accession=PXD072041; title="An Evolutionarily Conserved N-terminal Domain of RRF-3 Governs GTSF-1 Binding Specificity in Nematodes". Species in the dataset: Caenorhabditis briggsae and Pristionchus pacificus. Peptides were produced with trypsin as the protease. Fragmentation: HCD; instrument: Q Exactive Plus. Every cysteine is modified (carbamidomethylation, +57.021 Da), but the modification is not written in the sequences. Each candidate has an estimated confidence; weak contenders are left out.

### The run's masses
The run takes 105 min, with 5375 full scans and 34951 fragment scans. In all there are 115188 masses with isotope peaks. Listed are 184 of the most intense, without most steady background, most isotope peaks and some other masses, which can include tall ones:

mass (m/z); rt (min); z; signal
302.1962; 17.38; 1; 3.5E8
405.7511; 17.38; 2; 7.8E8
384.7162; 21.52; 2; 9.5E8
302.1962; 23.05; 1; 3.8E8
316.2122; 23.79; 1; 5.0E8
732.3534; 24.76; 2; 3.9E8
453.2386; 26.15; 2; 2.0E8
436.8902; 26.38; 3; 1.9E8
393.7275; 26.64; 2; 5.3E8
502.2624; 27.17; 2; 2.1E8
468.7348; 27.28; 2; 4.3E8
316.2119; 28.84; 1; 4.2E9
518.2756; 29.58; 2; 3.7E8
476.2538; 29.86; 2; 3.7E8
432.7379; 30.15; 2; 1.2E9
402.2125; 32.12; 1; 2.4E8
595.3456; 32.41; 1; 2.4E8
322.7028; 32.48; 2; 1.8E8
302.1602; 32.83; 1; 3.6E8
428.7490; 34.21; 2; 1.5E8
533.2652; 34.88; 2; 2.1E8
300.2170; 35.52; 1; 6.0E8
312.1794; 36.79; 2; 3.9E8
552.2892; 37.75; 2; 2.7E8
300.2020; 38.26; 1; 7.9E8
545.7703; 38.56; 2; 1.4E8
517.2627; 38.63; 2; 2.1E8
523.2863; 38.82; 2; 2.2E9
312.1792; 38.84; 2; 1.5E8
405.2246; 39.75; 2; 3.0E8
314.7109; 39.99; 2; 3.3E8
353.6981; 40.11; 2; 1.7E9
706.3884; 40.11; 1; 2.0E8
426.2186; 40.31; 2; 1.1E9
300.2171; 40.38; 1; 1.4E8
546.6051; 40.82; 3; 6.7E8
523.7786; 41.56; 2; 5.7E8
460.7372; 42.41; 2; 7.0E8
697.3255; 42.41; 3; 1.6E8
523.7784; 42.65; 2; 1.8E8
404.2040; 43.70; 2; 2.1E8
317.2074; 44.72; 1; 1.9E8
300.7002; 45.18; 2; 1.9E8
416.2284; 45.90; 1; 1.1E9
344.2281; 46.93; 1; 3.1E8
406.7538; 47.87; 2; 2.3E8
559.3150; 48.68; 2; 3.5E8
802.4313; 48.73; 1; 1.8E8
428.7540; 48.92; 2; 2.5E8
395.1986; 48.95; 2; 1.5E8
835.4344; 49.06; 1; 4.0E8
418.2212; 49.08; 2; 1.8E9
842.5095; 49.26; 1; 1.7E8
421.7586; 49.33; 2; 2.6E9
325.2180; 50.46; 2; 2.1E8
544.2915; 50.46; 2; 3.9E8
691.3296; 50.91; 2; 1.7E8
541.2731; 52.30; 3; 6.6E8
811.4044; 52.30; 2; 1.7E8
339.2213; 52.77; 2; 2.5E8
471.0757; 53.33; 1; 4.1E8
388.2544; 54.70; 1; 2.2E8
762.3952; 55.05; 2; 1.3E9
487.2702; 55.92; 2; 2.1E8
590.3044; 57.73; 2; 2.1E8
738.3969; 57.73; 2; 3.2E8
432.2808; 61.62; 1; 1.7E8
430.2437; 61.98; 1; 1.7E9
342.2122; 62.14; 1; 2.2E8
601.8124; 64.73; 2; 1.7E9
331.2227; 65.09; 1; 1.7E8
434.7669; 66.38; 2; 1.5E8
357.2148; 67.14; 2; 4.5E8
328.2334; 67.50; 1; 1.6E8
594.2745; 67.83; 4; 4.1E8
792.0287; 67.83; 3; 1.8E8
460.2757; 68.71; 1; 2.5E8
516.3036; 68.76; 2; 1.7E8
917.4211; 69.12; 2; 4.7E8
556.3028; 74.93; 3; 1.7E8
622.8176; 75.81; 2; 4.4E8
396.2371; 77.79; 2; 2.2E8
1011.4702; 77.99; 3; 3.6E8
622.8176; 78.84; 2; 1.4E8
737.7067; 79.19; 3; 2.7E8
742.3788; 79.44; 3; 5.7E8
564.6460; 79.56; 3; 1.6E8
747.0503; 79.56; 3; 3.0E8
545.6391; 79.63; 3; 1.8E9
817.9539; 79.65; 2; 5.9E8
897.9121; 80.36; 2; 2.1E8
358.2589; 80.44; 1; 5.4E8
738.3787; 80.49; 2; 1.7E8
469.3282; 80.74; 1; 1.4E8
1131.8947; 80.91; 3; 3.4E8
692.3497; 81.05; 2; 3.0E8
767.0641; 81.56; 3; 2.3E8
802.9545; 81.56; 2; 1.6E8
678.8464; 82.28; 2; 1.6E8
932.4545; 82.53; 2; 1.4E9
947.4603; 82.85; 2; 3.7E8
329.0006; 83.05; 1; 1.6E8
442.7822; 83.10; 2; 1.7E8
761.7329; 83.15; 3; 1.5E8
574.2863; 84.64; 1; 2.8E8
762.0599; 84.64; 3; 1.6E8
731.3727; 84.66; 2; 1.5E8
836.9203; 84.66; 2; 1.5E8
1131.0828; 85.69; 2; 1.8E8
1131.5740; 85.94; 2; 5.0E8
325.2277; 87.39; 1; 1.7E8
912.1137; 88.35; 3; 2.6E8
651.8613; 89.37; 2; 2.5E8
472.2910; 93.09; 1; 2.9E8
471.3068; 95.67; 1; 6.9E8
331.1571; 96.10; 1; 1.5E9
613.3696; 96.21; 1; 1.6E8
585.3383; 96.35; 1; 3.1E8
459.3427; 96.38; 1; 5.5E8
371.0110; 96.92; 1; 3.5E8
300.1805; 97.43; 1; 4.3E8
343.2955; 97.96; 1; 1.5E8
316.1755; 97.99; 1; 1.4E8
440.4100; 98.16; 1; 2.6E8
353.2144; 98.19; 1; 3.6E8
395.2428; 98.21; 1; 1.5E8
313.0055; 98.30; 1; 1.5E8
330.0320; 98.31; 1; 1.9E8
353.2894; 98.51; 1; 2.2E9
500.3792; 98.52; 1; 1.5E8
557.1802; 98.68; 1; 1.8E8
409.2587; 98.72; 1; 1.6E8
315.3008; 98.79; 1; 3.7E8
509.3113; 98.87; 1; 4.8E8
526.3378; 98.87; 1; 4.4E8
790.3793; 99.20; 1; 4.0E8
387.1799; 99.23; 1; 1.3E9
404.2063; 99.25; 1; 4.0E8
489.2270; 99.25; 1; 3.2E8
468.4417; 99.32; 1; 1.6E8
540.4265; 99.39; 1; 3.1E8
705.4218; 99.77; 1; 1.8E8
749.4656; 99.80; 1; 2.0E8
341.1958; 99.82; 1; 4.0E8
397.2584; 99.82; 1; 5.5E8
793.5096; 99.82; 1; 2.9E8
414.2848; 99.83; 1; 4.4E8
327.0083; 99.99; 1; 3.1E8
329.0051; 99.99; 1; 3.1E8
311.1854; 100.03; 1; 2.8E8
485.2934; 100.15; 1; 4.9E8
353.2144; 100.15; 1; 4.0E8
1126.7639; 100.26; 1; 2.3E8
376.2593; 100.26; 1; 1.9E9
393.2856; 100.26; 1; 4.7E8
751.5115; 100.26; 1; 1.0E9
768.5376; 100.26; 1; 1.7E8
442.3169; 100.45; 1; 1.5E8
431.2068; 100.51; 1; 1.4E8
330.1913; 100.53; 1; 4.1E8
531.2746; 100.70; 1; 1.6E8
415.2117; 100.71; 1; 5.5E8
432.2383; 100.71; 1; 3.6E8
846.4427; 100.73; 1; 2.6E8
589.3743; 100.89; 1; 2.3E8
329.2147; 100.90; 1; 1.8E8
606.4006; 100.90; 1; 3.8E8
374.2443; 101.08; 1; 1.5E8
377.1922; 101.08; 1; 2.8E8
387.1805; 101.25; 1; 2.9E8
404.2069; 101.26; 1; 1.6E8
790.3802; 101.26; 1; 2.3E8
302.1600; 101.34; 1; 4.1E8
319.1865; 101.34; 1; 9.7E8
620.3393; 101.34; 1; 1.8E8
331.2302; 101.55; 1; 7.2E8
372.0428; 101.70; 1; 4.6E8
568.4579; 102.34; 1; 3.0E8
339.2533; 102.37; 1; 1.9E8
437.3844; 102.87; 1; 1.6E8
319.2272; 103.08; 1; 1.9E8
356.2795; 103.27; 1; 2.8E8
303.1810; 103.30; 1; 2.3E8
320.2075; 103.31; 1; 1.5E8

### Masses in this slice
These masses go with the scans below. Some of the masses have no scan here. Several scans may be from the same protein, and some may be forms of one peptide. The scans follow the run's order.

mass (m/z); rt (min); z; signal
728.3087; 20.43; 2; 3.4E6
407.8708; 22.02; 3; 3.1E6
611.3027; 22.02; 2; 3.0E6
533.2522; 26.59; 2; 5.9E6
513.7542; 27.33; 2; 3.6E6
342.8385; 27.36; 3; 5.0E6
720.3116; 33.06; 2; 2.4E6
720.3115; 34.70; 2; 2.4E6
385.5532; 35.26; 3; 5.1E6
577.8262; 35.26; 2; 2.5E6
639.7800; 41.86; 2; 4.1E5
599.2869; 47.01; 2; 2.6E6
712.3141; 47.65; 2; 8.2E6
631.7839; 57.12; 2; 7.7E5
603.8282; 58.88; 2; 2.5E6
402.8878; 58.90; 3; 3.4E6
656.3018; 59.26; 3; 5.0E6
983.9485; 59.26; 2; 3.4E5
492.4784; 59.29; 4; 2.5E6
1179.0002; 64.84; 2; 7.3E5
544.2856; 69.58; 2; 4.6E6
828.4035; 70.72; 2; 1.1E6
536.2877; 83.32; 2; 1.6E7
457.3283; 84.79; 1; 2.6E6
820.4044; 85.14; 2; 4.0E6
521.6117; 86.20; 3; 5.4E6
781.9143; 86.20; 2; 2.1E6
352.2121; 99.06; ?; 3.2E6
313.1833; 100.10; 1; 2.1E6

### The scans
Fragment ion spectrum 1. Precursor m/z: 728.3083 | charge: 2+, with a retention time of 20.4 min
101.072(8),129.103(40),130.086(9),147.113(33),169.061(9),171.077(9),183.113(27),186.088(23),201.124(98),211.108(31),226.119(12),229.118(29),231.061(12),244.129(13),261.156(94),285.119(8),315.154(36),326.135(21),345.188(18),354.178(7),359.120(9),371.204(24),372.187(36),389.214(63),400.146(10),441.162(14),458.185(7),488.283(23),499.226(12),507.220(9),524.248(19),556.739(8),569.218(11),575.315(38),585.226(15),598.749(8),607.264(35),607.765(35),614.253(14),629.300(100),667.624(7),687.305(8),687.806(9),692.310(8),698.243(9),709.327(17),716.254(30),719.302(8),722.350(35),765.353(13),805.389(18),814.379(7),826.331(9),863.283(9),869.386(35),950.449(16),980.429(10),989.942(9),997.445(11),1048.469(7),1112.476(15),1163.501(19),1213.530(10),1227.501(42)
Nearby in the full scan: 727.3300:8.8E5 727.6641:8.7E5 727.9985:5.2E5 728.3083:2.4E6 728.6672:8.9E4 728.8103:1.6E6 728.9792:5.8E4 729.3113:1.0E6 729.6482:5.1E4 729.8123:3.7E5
Best candidate: EVDDQM[Oxidation]M[Oxidation]SVQNK
Match confidence: 0.99
Ions assigned: y1 (147.11), y2 (261.16), y3 (389.21), y4 (488.28), y5 (575.32), y6 (722.35), y7 (869.39), y8 (997.45), y8++ (499.23), y9 (1112.48), y9++ (556.74), y10 (1227.50), y10++ (614.25), b2 (229.12), y1-H2O (129.10), y1-NH3 (130.09), y2-NH3 (244.13), y3-H2O (371.20), y3-NH3 (372.19), y7-CH4SO (805.39), y9-CH4SO (1048.47), y10-CH4SO (1163.50), b2-H2O (211.11), b3-H2O (326.14), b4-H2O (441.16), b5-H2O (569.22), b6-H2O (716.25), a2 (201.12), prec-H2O++ (719.30), internal DD (231.06), internal DDQ (359.12), internal VDDQ (458.19), immonium Q (101.07)

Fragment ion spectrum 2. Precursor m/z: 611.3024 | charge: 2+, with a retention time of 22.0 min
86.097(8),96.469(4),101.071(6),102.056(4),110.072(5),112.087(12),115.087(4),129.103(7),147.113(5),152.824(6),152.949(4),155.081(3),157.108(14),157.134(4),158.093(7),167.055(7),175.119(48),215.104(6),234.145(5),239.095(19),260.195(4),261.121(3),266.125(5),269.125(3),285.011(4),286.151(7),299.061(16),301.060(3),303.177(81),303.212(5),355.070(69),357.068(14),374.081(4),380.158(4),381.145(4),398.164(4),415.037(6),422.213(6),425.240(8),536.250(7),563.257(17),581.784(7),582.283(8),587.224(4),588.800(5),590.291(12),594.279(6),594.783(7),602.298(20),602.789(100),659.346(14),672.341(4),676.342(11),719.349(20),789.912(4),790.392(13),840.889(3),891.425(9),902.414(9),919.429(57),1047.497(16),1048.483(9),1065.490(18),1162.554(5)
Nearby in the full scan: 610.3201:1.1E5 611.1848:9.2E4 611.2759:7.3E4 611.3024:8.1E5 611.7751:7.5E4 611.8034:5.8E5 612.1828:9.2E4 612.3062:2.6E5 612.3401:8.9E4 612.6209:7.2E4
Best candidate: RYNELNEQR
Match confidence: 0.99
Ions assigned: y1 (175.12), y2 (303.18), y5 (659.35), y8 (1065.49), b4 (563.26), b5 (676.34), b6 (790.39), b7 (919.43), b8 (1047.50), y1-H2O (157.11), y1-NH3 (158.09), y2-NH3 (286.15), prec-H2O++ (602.30), prec-NH3++ (602.79), immonium L/I (86.10), immonium Q (101.07), immonium E (102.06), immonium R-NH3 (112.09)

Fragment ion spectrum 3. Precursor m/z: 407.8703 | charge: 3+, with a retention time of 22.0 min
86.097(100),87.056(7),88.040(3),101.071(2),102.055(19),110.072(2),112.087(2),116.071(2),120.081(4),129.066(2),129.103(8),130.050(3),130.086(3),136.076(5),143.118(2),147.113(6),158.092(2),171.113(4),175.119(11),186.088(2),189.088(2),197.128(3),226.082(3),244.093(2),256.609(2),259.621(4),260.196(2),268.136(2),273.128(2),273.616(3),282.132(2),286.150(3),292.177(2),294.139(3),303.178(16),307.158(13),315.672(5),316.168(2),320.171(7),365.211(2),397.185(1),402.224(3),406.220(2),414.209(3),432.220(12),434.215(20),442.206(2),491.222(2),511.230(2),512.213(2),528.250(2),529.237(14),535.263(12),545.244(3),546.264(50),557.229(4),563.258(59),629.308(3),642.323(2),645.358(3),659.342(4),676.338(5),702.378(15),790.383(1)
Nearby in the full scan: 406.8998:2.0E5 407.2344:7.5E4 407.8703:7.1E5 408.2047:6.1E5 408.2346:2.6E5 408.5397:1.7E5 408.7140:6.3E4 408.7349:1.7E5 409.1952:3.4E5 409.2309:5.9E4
Same neutral mass as scan 2, in a different charge state and at about the same time. Shared peaks include that scan's b4, b5, b6, y1, y2 and y5.
Best candidate: RYNELNEQR
Match confidence: 0.99
Ions assigned: y1 (175.12), y2 (303.18), y3 (432.22), y4 (546.26), y5 (659.34), b2 (320.17), b3 (434.22), b4 (563.26), b4++ (282.13), b5 (676.34), b6 (790.38), y1-NH3 (158.09), y2-NH3 (286.15), y3-H2O (414.21), y4-H2O (528.25), y4-NH3 (529.24), y5-NH3 (642.32), b4-H2O (545.24), b4-H2O++ (273.13), b4-NH3++ (273.62), a2 (292.18), a3 (406.22), a4 (535.26), internal NE-H2O (226.08), internal NE (244.09), immonium L/I (86.10), immonium N (87.06), immonium Q (101.07), immonium E (102.06), immonium R-NH3 (112.09), immonium Y (136.08)

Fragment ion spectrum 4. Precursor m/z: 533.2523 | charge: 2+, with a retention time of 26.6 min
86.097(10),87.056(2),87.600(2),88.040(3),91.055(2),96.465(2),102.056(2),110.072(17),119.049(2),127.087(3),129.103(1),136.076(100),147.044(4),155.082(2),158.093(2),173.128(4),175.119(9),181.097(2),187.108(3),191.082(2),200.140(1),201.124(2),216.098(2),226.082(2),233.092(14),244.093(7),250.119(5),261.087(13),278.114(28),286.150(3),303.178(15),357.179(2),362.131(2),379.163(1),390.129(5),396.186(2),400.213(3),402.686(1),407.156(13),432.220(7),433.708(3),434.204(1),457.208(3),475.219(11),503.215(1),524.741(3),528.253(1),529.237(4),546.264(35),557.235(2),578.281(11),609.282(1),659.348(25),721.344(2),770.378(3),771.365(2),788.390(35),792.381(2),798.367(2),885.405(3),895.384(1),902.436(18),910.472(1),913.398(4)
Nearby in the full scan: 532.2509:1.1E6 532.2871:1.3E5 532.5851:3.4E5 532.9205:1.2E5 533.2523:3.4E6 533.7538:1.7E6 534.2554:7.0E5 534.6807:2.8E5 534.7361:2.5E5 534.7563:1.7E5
Relative to scan 3, the neutral mass is about 156.10 Da lighter. Recurring here: scan 3's y1, y2, y3, y4 and y5. Moved by the same mass: that scan's b3 to 278.11 (b2 here), b4 to 407.16 (b3 here).
Best candidate: YNELNEQR
Match confidence: 0.99
Ions assigned: y1 (175.12), y2 (303.18), y3 (432.22), y4 (546.26), y5 (659.35), y6 (788.39), y7 (902.44), b2 (278.11), b3 (407.16), y1-NH3 (158.09), y2-NH3 (286.15), y4-H2O (528.25), y4-NH3 (529.24), y6-H2O (770.38), y6-NH3 (771.37), y7-NH3 (885.41), b2-NH3 (261.09), b3-NH3 (390.13), b4-NH3 (503.22), a2 (250.12), a3 (379.16), prec-NH3++ (524.74), internal NE-CO (216.10), internal NE-H2O (226.08), internal NE (244.09), internal NEL (357.18), immonium L/I (86.10), immonium N (87.06), immonium E (102.06), immonium Y (136.08)

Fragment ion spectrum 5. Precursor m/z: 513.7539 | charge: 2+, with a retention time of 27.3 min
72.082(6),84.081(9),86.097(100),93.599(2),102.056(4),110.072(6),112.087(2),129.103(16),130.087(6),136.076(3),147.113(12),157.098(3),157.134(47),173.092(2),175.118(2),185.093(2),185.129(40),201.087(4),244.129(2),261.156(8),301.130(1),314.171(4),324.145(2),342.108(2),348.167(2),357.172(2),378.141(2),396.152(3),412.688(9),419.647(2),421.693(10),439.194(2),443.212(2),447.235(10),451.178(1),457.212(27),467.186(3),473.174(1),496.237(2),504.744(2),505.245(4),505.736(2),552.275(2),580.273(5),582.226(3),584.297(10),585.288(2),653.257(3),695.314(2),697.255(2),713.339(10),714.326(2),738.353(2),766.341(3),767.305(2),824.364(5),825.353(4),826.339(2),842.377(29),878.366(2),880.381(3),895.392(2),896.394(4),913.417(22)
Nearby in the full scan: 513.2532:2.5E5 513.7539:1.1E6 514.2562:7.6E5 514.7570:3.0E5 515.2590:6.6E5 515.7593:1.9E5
Best candidate: LAEEHWNK
Match confidence: 0.99
Ions assigned: y1 (147.11), y2 (261.16), y3 (447.24), y4 (584.30), y5 (713.34), y5++ (357.17), y6 (842.38), y6++ (421.69), y7 (913.42), y7++ (457.21), b2 (185.13), b3 (314.17), b4 (443.21), b5 (580.27), y1-H2O (129.10), y1-NH3 (130.09), y2-NH3 (244.13), y5-H2O++ (348.17), y6-H2O (824.36), y6-NH3 (825.35), y6-H2O++ (412.69), y7-NH3 (896.39), a2 (157.13), a5 (552.28), prec-H2O++ (504.74), prec-NH3++ (505.25), internal AE-CO (173.09), internal AE (201.09), internal WN (301.13), internal HW (324.15), internal EEH-H2O (378.14), internal EEH (396.15), internal AEEH (467.19), immonium K-NH3 (84.08), immonium L/I (86.10), immonium E (102.06), immonium H (110.07)

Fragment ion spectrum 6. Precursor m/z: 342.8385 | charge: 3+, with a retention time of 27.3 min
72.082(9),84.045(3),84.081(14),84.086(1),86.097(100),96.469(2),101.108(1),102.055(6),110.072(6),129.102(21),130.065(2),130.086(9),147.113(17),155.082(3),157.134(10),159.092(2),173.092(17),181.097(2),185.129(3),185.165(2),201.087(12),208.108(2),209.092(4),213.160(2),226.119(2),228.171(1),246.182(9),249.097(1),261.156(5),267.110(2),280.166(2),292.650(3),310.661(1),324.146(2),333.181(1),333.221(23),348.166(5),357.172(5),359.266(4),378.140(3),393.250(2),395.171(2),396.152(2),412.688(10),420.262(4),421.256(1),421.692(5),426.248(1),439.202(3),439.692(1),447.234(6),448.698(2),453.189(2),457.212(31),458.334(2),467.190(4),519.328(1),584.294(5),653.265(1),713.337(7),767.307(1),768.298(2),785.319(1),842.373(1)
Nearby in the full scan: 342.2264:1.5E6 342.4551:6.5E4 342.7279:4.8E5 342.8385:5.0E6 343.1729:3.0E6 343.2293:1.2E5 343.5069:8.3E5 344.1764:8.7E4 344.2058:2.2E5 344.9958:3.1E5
The same neutral mass as scan 5, at another charge and at about the same time. Recurring here: scan 5's y2, y3, y4, y5, y5++, y6, y6++ and y7++.
Best candidate: LAEEHWNK
Match confidence: 0.99
Ions assigned: y1 (147.11), y2 (261.16), y3 (447.23), y4 (584.29), y4++ (292.65), y5 (713.34), y5++ (357.17), y6 (842.37), y6++ (421.69), y7++ (457.21), b2 (185.13), y1-H2O (129.10), y1-NH3 (130.09), y5-H2O++ (348.17), y6-H2O++ (412.69), y7-NH3++ (448.70), a2 (157.13), internal AE-CO (173.09), internal AE (201.09), internal EH-H2O (249.10), internal EH (267.11), internal HW (324.15), internal EEH-H2O (378.14), internal EEH (396.15), internal EHW (453.19), internal AEEH (467.19), immonium E-H2O (84.05), immonium K-NH3 (84.08), immonium L/I (86.10), immonium K (101.11), immonium E (102.06), immonium H (110.07), immonium W (159.09)

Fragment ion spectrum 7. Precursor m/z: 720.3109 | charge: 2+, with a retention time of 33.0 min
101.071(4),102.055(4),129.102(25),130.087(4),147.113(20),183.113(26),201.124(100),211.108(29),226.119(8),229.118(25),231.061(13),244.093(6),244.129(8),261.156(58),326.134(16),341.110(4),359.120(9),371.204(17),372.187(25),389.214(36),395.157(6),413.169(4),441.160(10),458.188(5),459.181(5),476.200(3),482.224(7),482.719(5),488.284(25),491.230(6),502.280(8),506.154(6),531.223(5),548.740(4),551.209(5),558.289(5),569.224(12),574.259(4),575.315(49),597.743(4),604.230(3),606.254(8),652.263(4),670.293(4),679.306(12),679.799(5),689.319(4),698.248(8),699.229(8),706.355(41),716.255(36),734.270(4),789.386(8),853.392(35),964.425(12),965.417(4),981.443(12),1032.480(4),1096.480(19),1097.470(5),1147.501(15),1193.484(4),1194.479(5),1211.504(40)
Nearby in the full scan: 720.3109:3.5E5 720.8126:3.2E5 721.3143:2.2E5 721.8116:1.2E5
Relative to scan 1, this peptide measures about 15.99 Da lighter. Shared peaks include scan 1's b2, y1, y2, y3, y4 and y5. Shifted by that mass, divided by the ion's charge: that scan's y6 to 706.36, y7 to 853.39, y8 to 981.44, y8++ to 491.23, y9 to 1096.48.
Best candidate: EVDDQM[Oxidation]MSVQNK
Match confidence: 0.99
Ions assigned: y1 (147.11), y2 (261.16), y3 (389.21), y4 (488.28), y5 (575.32), y6 (706.36), y7 (853.39), y8 (981.44), y8++ (491.23), y9 (1096.48), y9++ (548.74), y10 (1211.50), y10++ (606.25), b2 (229.12), b6 (734.27), y1-H2O (129.10), y1-NH3 (130.09), y2-NH3 (244.13), y3-H2O (371.20), y3-NH3 (372.19), y5-NH3 (558.29), y8-NH3 (964.43), y8-H2O++ (482.22), y8-NH3++ (482.72), y9-CH4SO (1032.48), y10-CH4SO (1147.50), y10-H2O (1193.48), y10-NH3 (1194.48), y10-CH4SO++ (574.26), y10-NH3++ (597.74), b2-H2O (211.11), b3-H2O (326.13), b4-H2O (441.16), b5-H2O (569.22), b6-H2O (716.26), a1 (102.06), a2 (201.12), internal DD (231.06), internal DQ (244.09), internal DDQ (359.12), internal VDDQ (458.19), internal DDQM[Oxidation] (506.15), immonium Q (101.07)

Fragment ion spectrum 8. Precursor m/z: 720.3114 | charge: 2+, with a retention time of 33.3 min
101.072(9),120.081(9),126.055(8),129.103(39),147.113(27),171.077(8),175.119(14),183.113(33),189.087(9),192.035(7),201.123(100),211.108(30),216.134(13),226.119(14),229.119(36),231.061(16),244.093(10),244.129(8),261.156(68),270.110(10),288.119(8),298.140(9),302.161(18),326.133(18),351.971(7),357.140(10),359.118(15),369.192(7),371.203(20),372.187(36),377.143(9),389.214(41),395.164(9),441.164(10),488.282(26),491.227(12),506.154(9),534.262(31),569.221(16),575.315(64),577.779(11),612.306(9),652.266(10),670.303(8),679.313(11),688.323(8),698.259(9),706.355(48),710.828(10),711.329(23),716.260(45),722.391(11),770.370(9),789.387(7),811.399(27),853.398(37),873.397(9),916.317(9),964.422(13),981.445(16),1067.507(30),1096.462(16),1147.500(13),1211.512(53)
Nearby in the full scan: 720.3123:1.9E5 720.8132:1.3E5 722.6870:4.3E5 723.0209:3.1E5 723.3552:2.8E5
Same precursor as scan 7 and at about the same time. Recurring here: scan 7's y4, y5, y6, y7, y8, y8++, y9 and y10.
Best candidate: EVDDQM[Oxidation]MSVQNK
Match confidence: 0.98
Ions assigned: y1 (147.11), y2 (261.16), y3 (389.21), y4 (488.28), y5 (575.32), y6 (706.36), y7 (853.40), y8 (981.45), y8++ (491.23), y9 (1096.46), y10 (1211.51), b2 (229.12), y1-H2O (129.10), y2-NH3 (244.13), y3-H2O (371.20), y3-NH3 (372.19), y7-CH4SO (789.39), y8-NH3 (964.42), y10-CH4SO (1147.50), b2-H2O (211.11), b3-H2O (326.13), b4-H2O (441.16), b5-H2O (569.22), b6-H2O (716.26), a2 (201.12), internal DD (231.06), internal DQ (244.09), internal DDQ (359.12), internal DDQM[Oxidation] (506.15), immonium Q (101.07)

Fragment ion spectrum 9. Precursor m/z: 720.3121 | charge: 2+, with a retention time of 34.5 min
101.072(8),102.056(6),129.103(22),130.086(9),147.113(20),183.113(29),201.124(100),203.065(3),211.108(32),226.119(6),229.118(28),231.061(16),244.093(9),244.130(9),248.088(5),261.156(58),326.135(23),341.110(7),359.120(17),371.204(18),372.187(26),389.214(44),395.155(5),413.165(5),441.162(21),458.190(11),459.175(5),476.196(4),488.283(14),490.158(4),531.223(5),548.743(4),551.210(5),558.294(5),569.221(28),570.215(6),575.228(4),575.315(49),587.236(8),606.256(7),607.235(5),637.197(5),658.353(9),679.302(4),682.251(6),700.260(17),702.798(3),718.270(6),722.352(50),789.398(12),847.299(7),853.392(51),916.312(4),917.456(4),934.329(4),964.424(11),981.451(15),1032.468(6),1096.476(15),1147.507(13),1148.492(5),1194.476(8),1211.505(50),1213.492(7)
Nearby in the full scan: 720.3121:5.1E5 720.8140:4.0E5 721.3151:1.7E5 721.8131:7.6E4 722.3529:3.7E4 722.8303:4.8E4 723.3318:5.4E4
The same precursor as scan 8. A modification may sit on another residue here, which would move the fragments between the two sites. Shared peaks include that scan's y2, y3, y4, y5, y7, y8, y9 and y10.
Best candidate: EVDDQMM[Oxidation]SVQNK
Match confidence: 0.99
Ions assigned: y1 (147.11), y2 (261.16), y3 (389.21), y4 (488.28), y5 (575.32), y6 (722.35), y7 (853.39), y8 (981.45), y9 (1096.48), y9++ (548.74), y10 (1211.51), y10++ (606.26), b2 (229.12), b4 (459.18), b5 (587.24), b6 (718.27), y1-H2O (129.10), y1-NH3 (130.09), y2-NH3 (244.13), y3-H2O (371.20), y3-NH3 (372.19), y5-NH3 (558.29), y6-CH4SO (658.35), y7-CH4SO (789.40), y8-CH4SO (917.46), y8-NH3 (964.42), y10-CH4SO (1147.51), y10-NH3 (1194.48), b2-H2O (211.11), b3-H2O (326.14), b4-H2O (441.16), b5-H2O (569.22), b6-H2O (700.26), b7-H2O (847.30), b8-H2O (934.33), a1 (102.06), a2 (201.12), internal DD-CO (203.07), internal DD (231.06), internal DQ (244.09), internal DDQ (359.12), internal VDDQ (458.19), internal DDQM (490.16), immonium Q (101.07)

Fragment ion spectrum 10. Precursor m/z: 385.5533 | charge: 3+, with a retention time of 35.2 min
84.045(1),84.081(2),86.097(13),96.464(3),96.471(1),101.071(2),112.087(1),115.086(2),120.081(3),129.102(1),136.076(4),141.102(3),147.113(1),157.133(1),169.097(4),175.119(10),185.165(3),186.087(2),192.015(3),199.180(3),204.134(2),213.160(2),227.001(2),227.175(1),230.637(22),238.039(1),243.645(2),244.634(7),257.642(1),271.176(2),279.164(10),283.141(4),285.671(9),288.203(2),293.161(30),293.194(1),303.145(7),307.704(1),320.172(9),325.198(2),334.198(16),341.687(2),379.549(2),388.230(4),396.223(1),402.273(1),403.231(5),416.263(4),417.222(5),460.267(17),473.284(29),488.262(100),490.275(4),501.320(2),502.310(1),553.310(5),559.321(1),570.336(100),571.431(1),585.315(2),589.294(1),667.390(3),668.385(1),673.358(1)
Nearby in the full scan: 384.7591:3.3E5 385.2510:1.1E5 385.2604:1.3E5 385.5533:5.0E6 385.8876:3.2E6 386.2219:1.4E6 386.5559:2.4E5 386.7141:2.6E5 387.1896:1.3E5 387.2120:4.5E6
Best candidate: YRPAPPGQIR
Match confidence: 0.99
Ions assigned: y1 (175.12), y2 (288.20), y3 (416.26), y4 (473.28), y5 (570.34), y5++ (285.67), y6 (667.39), y6++ (334.20), y8+++ (279.16), b2 (320.17), b3 (417.22), b4 (488.26), b4++ (244.63), b5 (585.32), b5++ (293.16), b6++ (341.69), y2-NH3 (271.18), y5-NH3 (553.31), b2-NH3 (303.15), a4 (460.27), prec-H2O+++ (379.55), internal PA-CO (141.10), internal PA (169.10), internal GQ (186.09), internal PGQ (283.14), internal RPA (325.20), internal PGQI (396.22), immonium Q-NH3 (84.05), immonium L/I (86.10), immonium Q (101.07), immonium R-NH3 (112.09), immonium Y (136.08)

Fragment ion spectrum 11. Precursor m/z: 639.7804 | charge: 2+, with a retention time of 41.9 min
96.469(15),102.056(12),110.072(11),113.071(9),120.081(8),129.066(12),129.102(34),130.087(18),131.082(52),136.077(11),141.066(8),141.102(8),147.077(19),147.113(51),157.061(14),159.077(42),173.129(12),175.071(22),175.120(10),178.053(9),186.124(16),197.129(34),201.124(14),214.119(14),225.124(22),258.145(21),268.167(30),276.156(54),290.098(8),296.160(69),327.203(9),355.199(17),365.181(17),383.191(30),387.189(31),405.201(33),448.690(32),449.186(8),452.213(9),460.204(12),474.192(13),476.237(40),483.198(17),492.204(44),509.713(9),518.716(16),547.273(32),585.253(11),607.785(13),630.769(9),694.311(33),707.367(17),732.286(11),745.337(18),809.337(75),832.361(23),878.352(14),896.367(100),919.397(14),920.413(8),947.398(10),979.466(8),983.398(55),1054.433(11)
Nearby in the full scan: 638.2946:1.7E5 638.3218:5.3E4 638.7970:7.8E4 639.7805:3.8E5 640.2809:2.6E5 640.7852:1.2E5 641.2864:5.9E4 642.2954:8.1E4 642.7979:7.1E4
Best candidate: [Gln->pyro-Glu]-QLASSDM[Oxidation]AAEEK
Match confidence: 0.99
Ions assigned: y1 (147.11), y2 (276.16), y3 (405.20), y4 (476.24), y5 (547.27), y6 (694.31), y7 (809.34), y8 (896.37), y8++ (448.69), y9 (983.40), y9++ (492.20), y10 (1054.43), b2 (225.12), b3 (296.16), b4 (383.19), b6 (585.25), b7 (732.29), y1-H2O (129.10), y1-NH3 (130.09), y2-H2O (258.15), y3-H2O (387.19), y7-CH4SO (745.34), y8-H2O (878.35), y9-CH4SO (919.40), y9-CH4SO++ (460.20), y9-H2O++ (483.20), y10-H2O++ (518.72), b4-H2O (365.18), b5-H2O (452.21), a2 (197.13), a3 (268.17), a4 (355.20), prec-CH4SO++ (607.79), prec-H2O++ (630.77), internal AS-CO (131.08), internal AS-H2O (141.07), internal SS-CO (147.08), internal SS-H2O (157.06), internal AS (159.08), internal SS (175.07), internal SSD (290.10), immonium E (102.06)

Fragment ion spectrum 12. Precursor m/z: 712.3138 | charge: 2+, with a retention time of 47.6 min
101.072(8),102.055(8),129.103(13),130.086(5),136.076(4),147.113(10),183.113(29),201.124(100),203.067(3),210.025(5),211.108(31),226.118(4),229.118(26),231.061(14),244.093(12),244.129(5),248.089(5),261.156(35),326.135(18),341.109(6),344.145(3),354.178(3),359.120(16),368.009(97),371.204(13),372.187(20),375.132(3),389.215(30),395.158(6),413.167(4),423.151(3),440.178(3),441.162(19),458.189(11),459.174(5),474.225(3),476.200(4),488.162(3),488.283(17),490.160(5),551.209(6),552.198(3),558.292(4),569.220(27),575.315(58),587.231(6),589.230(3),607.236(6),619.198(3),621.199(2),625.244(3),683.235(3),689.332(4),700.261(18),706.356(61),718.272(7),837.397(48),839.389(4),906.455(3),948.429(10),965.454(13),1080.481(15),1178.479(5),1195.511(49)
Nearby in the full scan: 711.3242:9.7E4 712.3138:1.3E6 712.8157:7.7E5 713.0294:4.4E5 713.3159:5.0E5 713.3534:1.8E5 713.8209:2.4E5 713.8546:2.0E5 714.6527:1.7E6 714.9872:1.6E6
Against scan 7, the neutral mass is about 15.99 Da lighter. Shared peaks include that scan's b2, y1, y2, y3, y4, y5 and y6. Moved by the same mass: scan 7's b6 to 718.27, y7 to 837.40, y8 to 965.45, y9 to 1080.48, y10 to 1195.51.
Best candidate: EVDDQMMSVQNK
Match confidence: 0.99
Ions assigned: y1 (147.11), y2 (261.16), y3 (389.22), y4 (488.28), y5 (575.32), y6 (706.36), y7 (837.40), y8 (965.45), y9 (1080.48), y10 (1195.51), b2 (229.12), b3 (344.15), b4 (459.17), b5 (587.23), b6 (718.27), y1-H2O (129.10), y1-NH3 (130.09), y2-NH3 (244.13), y3-H2O (371.20), y3-NH3 (372.19), y5-NH3 (558.29), y6-NH3 (689.33), y8-NH3 (948.43), y8-H2O++ (474.23), y10-NH3 (1178.48), b2-H2O (211.11), b3-H2O (326.14), b4-H2O (441.16), b5-H2O (569.22), b6-H2O (700.26), a1 (102.06), a2 (201.12), internal DD-CO (203.07), internal DD (231.06), internal DQ (244.09), internal DDQ (359.12), internal DQM (375.13), internal VDDQ (458.19), internal DDQM (490.16), immonium Q (101.07)

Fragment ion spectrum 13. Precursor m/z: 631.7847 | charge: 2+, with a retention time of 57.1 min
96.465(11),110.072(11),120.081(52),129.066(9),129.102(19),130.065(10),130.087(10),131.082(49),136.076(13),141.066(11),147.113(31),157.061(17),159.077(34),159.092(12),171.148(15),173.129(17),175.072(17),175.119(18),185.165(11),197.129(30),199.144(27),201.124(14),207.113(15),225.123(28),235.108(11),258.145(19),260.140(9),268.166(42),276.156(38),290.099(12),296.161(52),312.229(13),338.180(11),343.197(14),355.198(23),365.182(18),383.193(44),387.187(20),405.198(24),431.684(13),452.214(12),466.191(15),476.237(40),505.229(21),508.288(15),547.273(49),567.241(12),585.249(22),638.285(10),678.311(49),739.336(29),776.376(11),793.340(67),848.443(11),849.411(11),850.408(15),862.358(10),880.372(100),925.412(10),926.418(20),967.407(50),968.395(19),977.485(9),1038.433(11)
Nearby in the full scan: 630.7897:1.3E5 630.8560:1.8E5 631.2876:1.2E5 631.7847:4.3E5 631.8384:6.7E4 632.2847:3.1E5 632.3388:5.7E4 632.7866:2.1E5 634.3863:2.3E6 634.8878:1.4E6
Against scan 11, this peptide measures about 15.99 Da lighter. Recurring here: scan 11's b3, b4, b6, y1, y2, y3, y4 and y5. Shifted by that mass: scan 11's y6 to 678.31, y7 to 793.34, y8 to 880.37, y9 to 967.41, y10 to 1038.43.
Best candidate: [Gln->pyro-Glu]-QLASSDMAAEEK
Match confidence: 0.99
Ions assigned: y1 (147.11), y2 (276.16), y3 (405.20), y4 (476.24), y5 (547.27), y6 (678.31), y7 (793.34), y8 (880.37), y9 (967.41), y10 (1038.43), b2 (225.12), b3 (296.16), b4 (383.19), b6 (585.25), y1-H2O (129.10), y1-NH3 (130.09), y2-H2O (258.15), y3-H2O (387.19), y8-H2O (862.36), y8-H2O++ (431.68), b2-H2O (207.11), b4-H2O (365.18), b5-H2O (452.21), b6-H2O (567.24), a2 (197.13), a3 (268.17), a4 (355.20), internal AS-CO (131.08), internal AS-H2O (141.07), internal SS-H2O (157.06), internal AS (159.08), internal SS (175.07), internal SSD (290.10)

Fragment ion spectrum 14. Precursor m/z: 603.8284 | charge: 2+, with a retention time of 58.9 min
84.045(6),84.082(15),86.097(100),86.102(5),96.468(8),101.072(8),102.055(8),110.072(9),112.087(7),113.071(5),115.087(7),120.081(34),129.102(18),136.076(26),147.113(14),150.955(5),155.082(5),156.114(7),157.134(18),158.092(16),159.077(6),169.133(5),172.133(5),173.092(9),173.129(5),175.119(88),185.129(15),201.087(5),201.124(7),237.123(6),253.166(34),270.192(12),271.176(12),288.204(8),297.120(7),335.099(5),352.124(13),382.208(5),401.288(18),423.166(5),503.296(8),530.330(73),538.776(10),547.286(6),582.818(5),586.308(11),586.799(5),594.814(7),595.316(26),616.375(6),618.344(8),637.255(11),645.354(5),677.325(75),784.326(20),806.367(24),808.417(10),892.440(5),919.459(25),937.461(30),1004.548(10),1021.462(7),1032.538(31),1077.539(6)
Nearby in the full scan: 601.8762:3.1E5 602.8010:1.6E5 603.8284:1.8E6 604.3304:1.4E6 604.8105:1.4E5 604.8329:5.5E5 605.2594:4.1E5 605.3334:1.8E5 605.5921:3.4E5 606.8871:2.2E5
Best candidate: LREYDELLR
Match confidence: 0.99
Ions assigned: y1 (175.12), y2 (288.20), y3 (401.29), y4 (530.33), y5 (645.35), y6 (808.42), y7 (937.46), y8++ (547.29), b2 (270.19), b5 (677.33), b6 (806.37), b7 (919.46), b8 (1032.54), y1-NH3 (158.09), y2-NH3 (271.18), y8-NH3++ (538.78), b2-NH3 (253.17), b3-NH3 (382.21), prec-NH3++ (595.32), immonium E-H2O (84.05), immonium L/I (86.10), immonium E (102.06), immonium R-NH3 (112.09), immonium Y (136.08)

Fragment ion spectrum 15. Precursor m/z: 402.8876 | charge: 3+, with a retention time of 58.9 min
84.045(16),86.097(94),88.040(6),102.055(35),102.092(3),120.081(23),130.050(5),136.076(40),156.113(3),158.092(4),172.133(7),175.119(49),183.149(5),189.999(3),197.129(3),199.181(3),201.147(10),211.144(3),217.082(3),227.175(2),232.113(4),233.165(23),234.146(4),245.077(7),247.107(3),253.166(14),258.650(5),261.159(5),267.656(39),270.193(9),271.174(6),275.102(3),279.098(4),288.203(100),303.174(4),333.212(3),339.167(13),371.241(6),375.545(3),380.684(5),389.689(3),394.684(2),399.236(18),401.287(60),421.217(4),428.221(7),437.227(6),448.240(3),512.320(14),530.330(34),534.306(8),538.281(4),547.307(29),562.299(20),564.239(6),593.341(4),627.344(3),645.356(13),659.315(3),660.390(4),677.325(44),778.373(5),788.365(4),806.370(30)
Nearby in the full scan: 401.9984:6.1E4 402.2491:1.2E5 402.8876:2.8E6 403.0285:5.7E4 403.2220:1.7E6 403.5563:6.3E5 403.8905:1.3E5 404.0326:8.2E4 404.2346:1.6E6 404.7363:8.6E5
The same neutral mass as scan 14, in a different charge state and at about the same time. The peaks in common include that scan's b2, b5, b6, y1, y2, y3, y4 and y5.
Best candidate: LREYDELLR
Match confidence: 0.99
Ions assigned: y1 (175.12), y2 (288.20), y3 (401.29), y3++ (201.15), y4 (530.33), y5 (645.36), b2 (270.19), b3 (399.24), b4 (562.30), b5 (677.33), b5++ (339.17), b6 (806.37), y1-NH3 (158.09), y2-NH3 (271.17), y4-H2O (512.32), y5-H2O (627.34), y8-H2O++ (538.28), b2-NH3 (253.17), b5-H2O (659.32), b6-H2O (788.37), b6-H2O++ (394.68), a3 (371.24), a4 (534.31), a6 (778.37), internal LL-CO (199.18), internal DE-CO (217.08), internal LL (227.18), internal DE (245.08), internal YD (279.10), internal REYD (564.24), immonium E-H2O (84.05), immonium L/I (86.10), immonium D (88.04), immonium E (102.06), immonium Y (136.08)

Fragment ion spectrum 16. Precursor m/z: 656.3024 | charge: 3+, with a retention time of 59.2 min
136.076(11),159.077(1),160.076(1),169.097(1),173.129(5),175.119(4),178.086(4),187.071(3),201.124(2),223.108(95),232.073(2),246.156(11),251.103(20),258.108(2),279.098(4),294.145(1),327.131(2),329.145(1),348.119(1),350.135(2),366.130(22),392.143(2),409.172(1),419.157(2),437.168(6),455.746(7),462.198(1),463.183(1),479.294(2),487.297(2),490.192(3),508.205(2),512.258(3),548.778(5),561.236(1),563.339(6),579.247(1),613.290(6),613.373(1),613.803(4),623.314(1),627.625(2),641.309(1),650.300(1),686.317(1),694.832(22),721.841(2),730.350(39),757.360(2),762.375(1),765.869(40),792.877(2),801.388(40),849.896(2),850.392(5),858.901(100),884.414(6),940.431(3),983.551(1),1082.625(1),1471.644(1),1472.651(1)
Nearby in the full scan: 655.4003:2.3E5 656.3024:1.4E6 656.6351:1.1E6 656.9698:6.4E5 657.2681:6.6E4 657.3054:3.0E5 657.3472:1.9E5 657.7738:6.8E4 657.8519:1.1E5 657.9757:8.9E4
Best candidate: SYDAAAYEADRLEHEAR
Match confidence: 0.99
Ions assigned: y1 (175.12), y2 (246.16), y4 (512.26), y7++ (455.75), y9++ (548.78), y11++ (694.83), y12++ (730.35), y13++ (765.87), y14++ (801.39), y15++ (858.90), y16++ (940.43), b2 (251.10), b3 (366.13), b4 (437.17), b5 (508.21), b6 (579.25), y11-NH3++ (686.32), y12-NH3++ (721.84), y13-NH3++ (757.36), y14-NH3++ (792.88), y15-H2O++ (849.90), y15-NH3++ (850.39), b3-H2O (348.12), b4-H2O (419.16), b5-H2O (490.19), b6-H2O (561.24), a2 (223.11), a4 (409.17), prec-H2O+++ (650.30), internal DA-CO (159.08), internal DA (187.07), internal DAA (258.11), internal YD (279.10), internal DAAA (329.15), internal YDA (350.14), immonium Y (136.08)

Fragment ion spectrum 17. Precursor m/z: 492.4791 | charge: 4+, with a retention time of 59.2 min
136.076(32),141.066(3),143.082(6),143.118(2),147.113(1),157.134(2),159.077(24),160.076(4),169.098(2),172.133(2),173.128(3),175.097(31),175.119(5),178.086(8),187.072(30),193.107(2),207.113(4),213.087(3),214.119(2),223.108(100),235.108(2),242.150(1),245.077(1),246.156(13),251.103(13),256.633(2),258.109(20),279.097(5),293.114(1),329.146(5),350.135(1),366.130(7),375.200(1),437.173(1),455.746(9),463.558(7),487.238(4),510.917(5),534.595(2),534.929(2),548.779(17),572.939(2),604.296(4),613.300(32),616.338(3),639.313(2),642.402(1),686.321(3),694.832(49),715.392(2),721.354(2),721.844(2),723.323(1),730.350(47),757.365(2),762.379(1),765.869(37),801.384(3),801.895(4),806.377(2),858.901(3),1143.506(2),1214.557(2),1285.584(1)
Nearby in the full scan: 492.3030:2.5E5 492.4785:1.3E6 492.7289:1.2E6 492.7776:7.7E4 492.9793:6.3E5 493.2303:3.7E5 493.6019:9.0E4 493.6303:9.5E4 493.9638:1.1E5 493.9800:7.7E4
The same neutral mass as scan 16, at another charge and at about the same time. Shared peaks include that scan's y2, y7++, y9++, y11++, y12++, y13++, y14++ and y15++.
Best candidate: SYDAAAYEADRLEHEAR
Match confidence: 0.99
Ions assigned: y1 (175.12), y2 (246.16), y3 (375.20), y4++ (256.63), y7++ (455.75), y9++ (548.78), y10++ (613.30), y11++ (694.83), y11+++ (463.56), y12++ (730.35), y12+++ (487.24), y13++ (765.87), y13+++ (510.92), y14++ (801.38), y14+++ (534.60), y15++ (858.90), y15+++ (572.94), b2 (251.10), b3 (366.13), y10-H2O++ (604.30), y11-NH3++ (686.32), y12-NH3++ (721.84), a2 (223.11), internal AA (143.08), internal DA-CO (159.08), internal DA (187.07), internal AY-CO (207.11), internal AAA (214.12), internal AY (235.11), internal DAA (258.11), internal YD (279.10), internal YE (293.11), internal DAAA (329.15), internal YDA (350.14), immonium Y (136.08), y14+++ iso1 (534.93)

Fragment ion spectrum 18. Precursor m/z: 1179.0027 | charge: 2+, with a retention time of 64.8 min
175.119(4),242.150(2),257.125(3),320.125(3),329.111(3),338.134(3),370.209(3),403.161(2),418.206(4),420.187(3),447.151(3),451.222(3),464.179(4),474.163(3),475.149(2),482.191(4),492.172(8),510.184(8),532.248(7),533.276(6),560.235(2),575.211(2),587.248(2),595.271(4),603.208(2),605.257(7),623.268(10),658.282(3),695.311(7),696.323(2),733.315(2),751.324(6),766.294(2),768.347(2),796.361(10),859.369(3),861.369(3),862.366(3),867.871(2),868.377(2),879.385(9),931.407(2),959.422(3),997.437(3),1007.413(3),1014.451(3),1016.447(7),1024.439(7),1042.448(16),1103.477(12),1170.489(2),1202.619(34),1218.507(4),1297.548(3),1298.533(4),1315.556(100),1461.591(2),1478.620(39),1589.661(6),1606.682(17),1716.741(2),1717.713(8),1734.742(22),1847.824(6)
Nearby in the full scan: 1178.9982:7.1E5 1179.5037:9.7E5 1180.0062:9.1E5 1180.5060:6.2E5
Best candidate: GDSSYIQQYPDSGYTYNNER
Match confidence: 0.99
Ions assigned: y1 (175.12), y3 (418.21), y4 (532.25), y5 (695.31), y6 (796.36), y7 (959.42), y8 (1016.45), y9 (1103.48), y10 (1218.51), y11 (1315.56), y11++ (658.28), y12 (1478.62), y13 (1606.68), y14 (1734.74), y14++ (867.87), y15 (1847.82), b5 (510.18), b6 (623.27), b7 (751.32), b8 (879.39), b9 (1042.45), y11-H2O (1297.55), y11-NH3 (1298.53), y12-NH3 (1461.59), y13-NH3 (1589.66), y14-H2O (1716.74), y14-NH3 (1717.71), y16-NH3++ (997.44), b4-H2O (329.11), b5-H2O (492.17), b6-H2O (605.26), b7-H2O (733.32), b8-H2O (861.37), b8-NH3 (862.37), b9-H2O (1024.44), a5 (482.19), a6 (595.27), a9 (1014.45), prec-NH3++ (1170.49), internal IQ (242.15), internal QQ (257.13), internal SSY-H2O (320.13), internal SSY (338.13), internal IQQ (370.21), internal QQY (420.19), internal SSYI (451.22), internal YIQQ (533.28), y14++ iso1 (868.38)

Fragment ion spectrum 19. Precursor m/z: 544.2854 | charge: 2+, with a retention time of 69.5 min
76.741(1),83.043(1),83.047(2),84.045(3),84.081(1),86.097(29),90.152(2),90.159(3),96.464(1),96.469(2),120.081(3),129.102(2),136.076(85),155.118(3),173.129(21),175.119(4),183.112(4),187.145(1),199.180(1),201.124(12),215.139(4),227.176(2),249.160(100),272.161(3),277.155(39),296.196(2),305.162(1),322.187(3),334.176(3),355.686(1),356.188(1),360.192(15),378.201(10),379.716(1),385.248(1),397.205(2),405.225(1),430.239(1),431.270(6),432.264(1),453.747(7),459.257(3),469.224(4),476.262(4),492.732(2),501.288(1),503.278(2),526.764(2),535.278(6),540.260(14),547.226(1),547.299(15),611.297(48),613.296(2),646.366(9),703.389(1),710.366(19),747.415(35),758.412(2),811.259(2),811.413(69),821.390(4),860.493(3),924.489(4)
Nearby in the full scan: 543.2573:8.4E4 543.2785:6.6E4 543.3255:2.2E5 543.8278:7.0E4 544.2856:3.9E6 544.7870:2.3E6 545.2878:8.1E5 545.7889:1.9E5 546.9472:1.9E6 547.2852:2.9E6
Best candidate: YLTVAAM[Oxidation]FR
Match confidence: 0.99
Ions assigned: y1 (175.12), y2 (322.19), y3 (469.22), y4 (540.26), y5 (611.30), y6 (710.37), y6++ (355.69), y7 (811.41), y8 (924.49), b2 (277.16), b3 (378.20), y2-NH3 (305.16), y3-CH4SO (405.23), y4-CH4SO (476.26), y5-CH4SO (547.30), y6-CH4SO (646.37), y7-CH4SO (747.42), y7-H2O++ (397.21), y8-H2O++ (453.75), b3-H2O (360.19), b4-H2O (459.26), a2 (249.16), prec-H2O++ (535.28), internal TV-CO (173.13), internal TV-H2O (183.11), internal LT-CO (187.15), internal TV (201.12), internal LT (215.14), internal TVA (272.16), internal LTVA (385.25), immonium L/I (86.10), immonium F (120.08), immonium Y (136.08)

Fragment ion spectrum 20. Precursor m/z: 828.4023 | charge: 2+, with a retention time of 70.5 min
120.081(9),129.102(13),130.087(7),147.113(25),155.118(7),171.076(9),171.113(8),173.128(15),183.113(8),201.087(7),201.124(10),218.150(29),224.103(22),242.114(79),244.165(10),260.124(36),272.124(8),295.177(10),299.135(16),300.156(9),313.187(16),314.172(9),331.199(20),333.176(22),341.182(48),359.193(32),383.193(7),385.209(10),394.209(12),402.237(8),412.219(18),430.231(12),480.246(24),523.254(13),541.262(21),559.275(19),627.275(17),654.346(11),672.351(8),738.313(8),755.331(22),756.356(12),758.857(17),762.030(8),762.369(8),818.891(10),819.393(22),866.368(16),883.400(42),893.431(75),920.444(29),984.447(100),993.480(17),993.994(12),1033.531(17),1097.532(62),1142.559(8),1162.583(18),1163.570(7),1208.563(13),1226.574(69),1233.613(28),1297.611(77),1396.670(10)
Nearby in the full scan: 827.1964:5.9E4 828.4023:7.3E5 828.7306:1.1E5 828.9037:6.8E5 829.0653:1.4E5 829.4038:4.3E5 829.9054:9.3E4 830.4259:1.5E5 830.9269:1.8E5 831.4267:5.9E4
Best candidate: ASTVAELTQQM[Oxidation]FDAK
Match confidence: 0.99
Ions assigned: y1 (147.11), y2 (218.15), y3 (333.18), y4 (480.25), y5 (627.28), y7 (883.40), y8 (984.45), y9 (1097.53), y10 (1226.57), y11 (1297.61), y12 (1396.67), b3 (260.12), b4 (359.19), b5 (430.23), b6 (559.28), b7 (672.35), y1-H2O (129.10), y1-NH3 (130.09), y2-NH3 (201.12), y6-NH3 (738.31), y7-NH3 (866.37), y8-CH4SO (920.44), y9-CH4SO (1033.53), y10-H2O (1208.56), y11-CH4SO (1233.61), b3-H2O (242.11), b4-H2O (341.18), b5-H2O (412.22), b6-H2O (541.26), b7-H2O (654.35), a4 (331.20), a5 (402.24), prec-H2O++ (819.39), internal VA (171.11), internal AE (201.09), internal VAE (300.16), internal AEL (314.17), immonium F (120.08)

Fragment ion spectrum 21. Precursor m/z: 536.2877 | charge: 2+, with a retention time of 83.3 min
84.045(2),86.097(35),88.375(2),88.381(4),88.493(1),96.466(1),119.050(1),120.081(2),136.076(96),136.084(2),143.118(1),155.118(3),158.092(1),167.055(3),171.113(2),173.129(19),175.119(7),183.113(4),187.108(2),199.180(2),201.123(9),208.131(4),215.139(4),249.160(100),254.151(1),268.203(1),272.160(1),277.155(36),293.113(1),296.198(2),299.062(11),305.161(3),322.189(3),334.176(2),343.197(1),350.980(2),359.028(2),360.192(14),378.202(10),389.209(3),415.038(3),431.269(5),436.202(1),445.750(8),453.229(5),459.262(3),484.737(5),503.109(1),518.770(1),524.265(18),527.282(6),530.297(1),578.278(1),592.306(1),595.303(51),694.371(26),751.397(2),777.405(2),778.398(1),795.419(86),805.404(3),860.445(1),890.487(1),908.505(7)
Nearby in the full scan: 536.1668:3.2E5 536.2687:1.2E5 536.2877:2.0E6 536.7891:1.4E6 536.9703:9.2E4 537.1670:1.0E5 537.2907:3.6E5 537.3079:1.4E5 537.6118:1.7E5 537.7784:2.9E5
Against scan 19, this peptide measures about 16.00 Da lighter. The peaks in common include that scan's b2, b3, y1 and y2. Shifted by that mass: scan 19's y3 to 453.23, y4 to 524.27, y5 to 595.30, y6 to 694.37, y7 to 795.42.
Best candidate: YLTVAAMFR
Match confidence: 0.99
Ions assigned: y1 (175.12), y2 (322.19), y3 (453.23), y4 (524.27), y5 (595.30), y6 (694.37), y7 (795.42), y8 (908.51), b2 (277.16), b3 (378.20), y1-NH3 (158.09), y2-NH3 (305.16), y3-NH3 (436.20), y5-NH3 (578.28), y7-H2O (777.41), y7-NH3 (778.40), y7-H2O++ (389.21), y8-H2O (890.49), y8-H2O++ (445.75), b3-H2O (360.19), b4-H2O (459.26), b5-H2O (530.30), a2 (249.16), prec-H2O++ (527.28), internal VA-CO (143.12), internal VA (171.11), internal TV-CO (173.13), internal TV-H2O (183.11), internal TV (201.12), internal LT (215.14), internal TVA-H2O (254.15), internal TVA (272.16), internal TVAA (343.20), immonium L/I (86.10), immonium F (120.08), immonium Y (136.08)

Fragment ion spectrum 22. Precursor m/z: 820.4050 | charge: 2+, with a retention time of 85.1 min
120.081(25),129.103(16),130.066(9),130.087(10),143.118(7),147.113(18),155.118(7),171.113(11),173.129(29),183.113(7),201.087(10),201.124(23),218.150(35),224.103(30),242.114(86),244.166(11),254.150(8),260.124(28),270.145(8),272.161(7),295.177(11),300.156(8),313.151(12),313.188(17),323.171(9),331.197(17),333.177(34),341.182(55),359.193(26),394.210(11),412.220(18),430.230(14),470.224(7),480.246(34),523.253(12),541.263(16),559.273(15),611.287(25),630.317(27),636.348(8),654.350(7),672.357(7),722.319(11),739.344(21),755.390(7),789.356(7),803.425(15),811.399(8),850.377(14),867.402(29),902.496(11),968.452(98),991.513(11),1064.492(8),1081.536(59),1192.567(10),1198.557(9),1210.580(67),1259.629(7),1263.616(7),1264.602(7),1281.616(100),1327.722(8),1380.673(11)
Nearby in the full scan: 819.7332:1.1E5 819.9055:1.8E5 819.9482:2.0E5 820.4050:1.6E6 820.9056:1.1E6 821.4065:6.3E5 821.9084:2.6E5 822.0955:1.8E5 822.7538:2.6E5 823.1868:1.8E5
Against scan 20, the neutral mass is about 15.99 Da lighter. The peaks in common include that scan's b4, b5, b6, b7, y1, y2, y3 and y4. Shifted by that mass: scan 20's y5 to 611.29, y7 to 867.40, y8 to 968.45, y9 to 1081.54, y10 to 1210.58.
Best candidate: ASTVAELTQQMFDAK
Match confidence: 0.99
Ions assigned: y1 (147.11), y2 (218.15), y3 (333.18), y4 (480.25), y5 (611.29), y6 (739.34), y7 (867.40), y8 (968.45), y9 (1081.54), y10 (1210.58), y11 (1281.62), y12 (1380.67), b3 (260.12), b4 (359.19), b5 (430.23), b6 (559.27), b7 (672.36), y1-H2O (129.10), y1-NH3 (130.09), y2-NH3 (201.12), y6-NH3 (722.32), y7-NH3 (850.38), y10-H2O (1192.57), y11-H2O (1263.62), b3-H2O (242.11), b4-H2O (341.18), b5-H2O (412.22), b7-H2O (654.35), b8-H2O (755.39), a4 (331.20), prec-H2O++ (811.40), internal VA-CO (143.12), internal VA (171.11), internal AE (201.09), internal TVA-H2O (254.15), internal TVA (272.16), internal VAE (300.16), immonium F (120.08)

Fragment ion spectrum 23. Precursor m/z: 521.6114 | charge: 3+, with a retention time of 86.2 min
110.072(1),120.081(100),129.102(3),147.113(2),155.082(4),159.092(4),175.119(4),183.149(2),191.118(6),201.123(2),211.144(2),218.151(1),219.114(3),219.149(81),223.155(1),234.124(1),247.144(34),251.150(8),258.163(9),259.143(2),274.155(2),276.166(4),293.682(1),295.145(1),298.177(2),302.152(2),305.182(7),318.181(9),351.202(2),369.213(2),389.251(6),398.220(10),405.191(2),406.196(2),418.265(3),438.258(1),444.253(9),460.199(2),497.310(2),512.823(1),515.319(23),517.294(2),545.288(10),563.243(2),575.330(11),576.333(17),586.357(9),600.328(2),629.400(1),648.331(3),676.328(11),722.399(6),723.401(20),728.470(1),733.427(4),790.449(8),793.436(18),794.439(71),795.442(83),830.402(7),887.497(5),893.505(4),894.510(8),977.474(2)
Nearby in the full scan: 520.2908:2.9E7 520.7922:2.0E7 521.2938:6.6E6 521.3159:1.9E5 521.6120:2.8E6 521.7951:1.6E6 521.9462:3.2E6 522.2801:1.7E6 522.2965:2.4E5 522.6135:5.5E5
Best candidate: LHFFMPGFAPLSAK
Match confidence: 0.99
Ions assigned: y1 (147.11), y2 (218.15), y3 (305.18), y4 (418.27), y5 (515.32), y5++ (258.16), y6 (586.36), y6++ (293.68), y7 (733.43), y8 (790.45), y9 (887.50), y9++ (444.25), b2 (251.15), b3 (398.22), b4 (545.29), b5 (676.33), b7 (830.40), b8 (977.47), y1-H2O (129.10), y2-NH3 (201.12), y5-H2O (497.31), y12-NH3++ (648.33), a2 (223.16), a4 (517.29), internal PLS (298.18), internal PGF (302.15), internal APLS (369.21), internal HFFM (563.24), immonium H (110.07), immonium F (120.08)
Probable second peptide in the scan: FVAFWITR, charge 2, m/z 520.29; its peaks: y1 (175.12), b2 (247.14), y2 (276.17), b3 (318.18), y3 (389.25), y4 (575.33), y5 (722.40), y6 (793.44)

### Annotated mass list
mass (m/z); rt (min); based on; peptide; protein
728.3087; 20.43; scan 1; EVDDQM[Oxidation]M[Oxidation]SVQNK; Tubulin beta chain (A0A2A6B8S3)
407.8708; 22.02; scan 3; RYNELNEQR; Uncharacterized protein (A0A2A6CCN8)
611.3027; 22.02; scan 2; RYNELNEQR; Uncharacterized protein (A0A2A6CCN8)
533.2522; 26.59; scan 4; YNELNEQR; Uncharacterized protein (A0A2A6CCN8)
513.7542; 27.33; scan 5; LAEEHWNK; Uncharacterized protein (A0A2A6CCN8)
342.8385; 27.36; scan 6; LAEEHWNK; Uncharacterized protein (A0A2A6CCN8)
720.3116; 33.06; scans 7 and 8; EVDDQM[Oxidation]MSVQNK; Tubulin beta chain (A0A2A6B8S3)
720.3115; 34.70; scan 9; EVDDQMM[Oxidation]SVQNK; Tubulin beta chain (A0A2A6B8S3)
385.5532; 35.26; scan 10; YRPAPPGQIR; Uncharacterized protein (A0A2A6CCN8)
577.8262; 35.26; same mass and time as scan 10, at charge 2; YRPAPPGQIR; Uncharacterized protein (A0A2A6CCN8)
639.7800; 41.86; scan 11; [Gln->pyro-Glu]-QLASSDM[Oxidation]AAEEK; Uncharacterized protein (A0A2A6CCN8)
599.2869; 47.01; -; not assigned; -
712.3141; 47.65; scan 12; EVDDQMMSVQNK; Tubulin beta chain (A0A2A6B8S3)
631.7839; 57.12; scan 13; [Gln->pyro-Glu]-QLASSDMAAEEK; Uncharacterized protein (A0A2A6CCN8)
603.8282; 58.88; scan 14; LREYDELLR; Uncharacterized protein (A0A2A6CCN8)
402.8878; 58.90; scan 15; LREYDELLR; Uncharacterized protein (A0A2A6CCN8)
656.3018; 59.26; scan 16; SYDAAAYEADRLEHEAR; Uncharacterized protein (A0A2A6CCN8)
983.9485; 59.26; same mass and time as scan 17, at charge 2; SYDAAAYEADRLEHEAR; Uncharacterized protein (A0A2A6CCN8)
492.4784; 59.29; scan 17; SYDAAAYEADRLEHEAR; Uncharacterized protein (A0A2A6CCN8)
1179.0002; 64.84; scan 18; GDSSYIQQYPDSGYTYNNER; Uncharacterized protein (A0A2A6CCN8)
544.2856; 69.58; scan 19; YLTVAAM[Oxidation]FR; Tubulin beta chain (A0A2A6B8S3)
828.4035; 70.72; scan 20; ASTVAELTQQM[Oxidation]FDAK; Tubulin beta chain (A0A2A6B8S3)
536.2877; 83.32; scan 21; YLTVAAMFR; Tubulin beta chain (A0A2A6B8S3)
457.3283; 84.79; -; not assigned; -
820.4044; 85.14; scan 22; ASTVAELTQQMFDAK; Tubulin beta chain (A0A2A6B8S3)
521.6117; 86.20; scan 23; LHFFMPGFAPLSAK; Tubulin beta chain (A0A2A6B8S3)
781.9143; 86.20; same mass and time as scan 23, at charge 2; LHFFMPGFAPLSAK; Tubulin beta chain (A0A2A6B8S3)
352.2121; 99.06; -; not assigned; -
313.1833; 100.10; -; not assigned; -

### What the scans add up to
- Scans 1, 7, 8, 9, 12, 19, 20, 21, 22 and 23: 4 peptides of Tubulin beta chain (WBGene00273840, A0A2A6B8S3, Pristionchus pacificus). These scans cover residues 305-318, 325-339, 352-360 and 367-378 of its 490 residues.
- Scans 2, 3, 4, 5, 6, 10, 11, 13, 14, 15, 16, 17 and 18: 8 peptides of Uncharacterized protein (WBGene00112426, A0A2A6CCN8, Pristionchus pacificus). These scans cover residues 62-73, 76-83, 97-106, 123-159 and 226-243 of its 646 residues.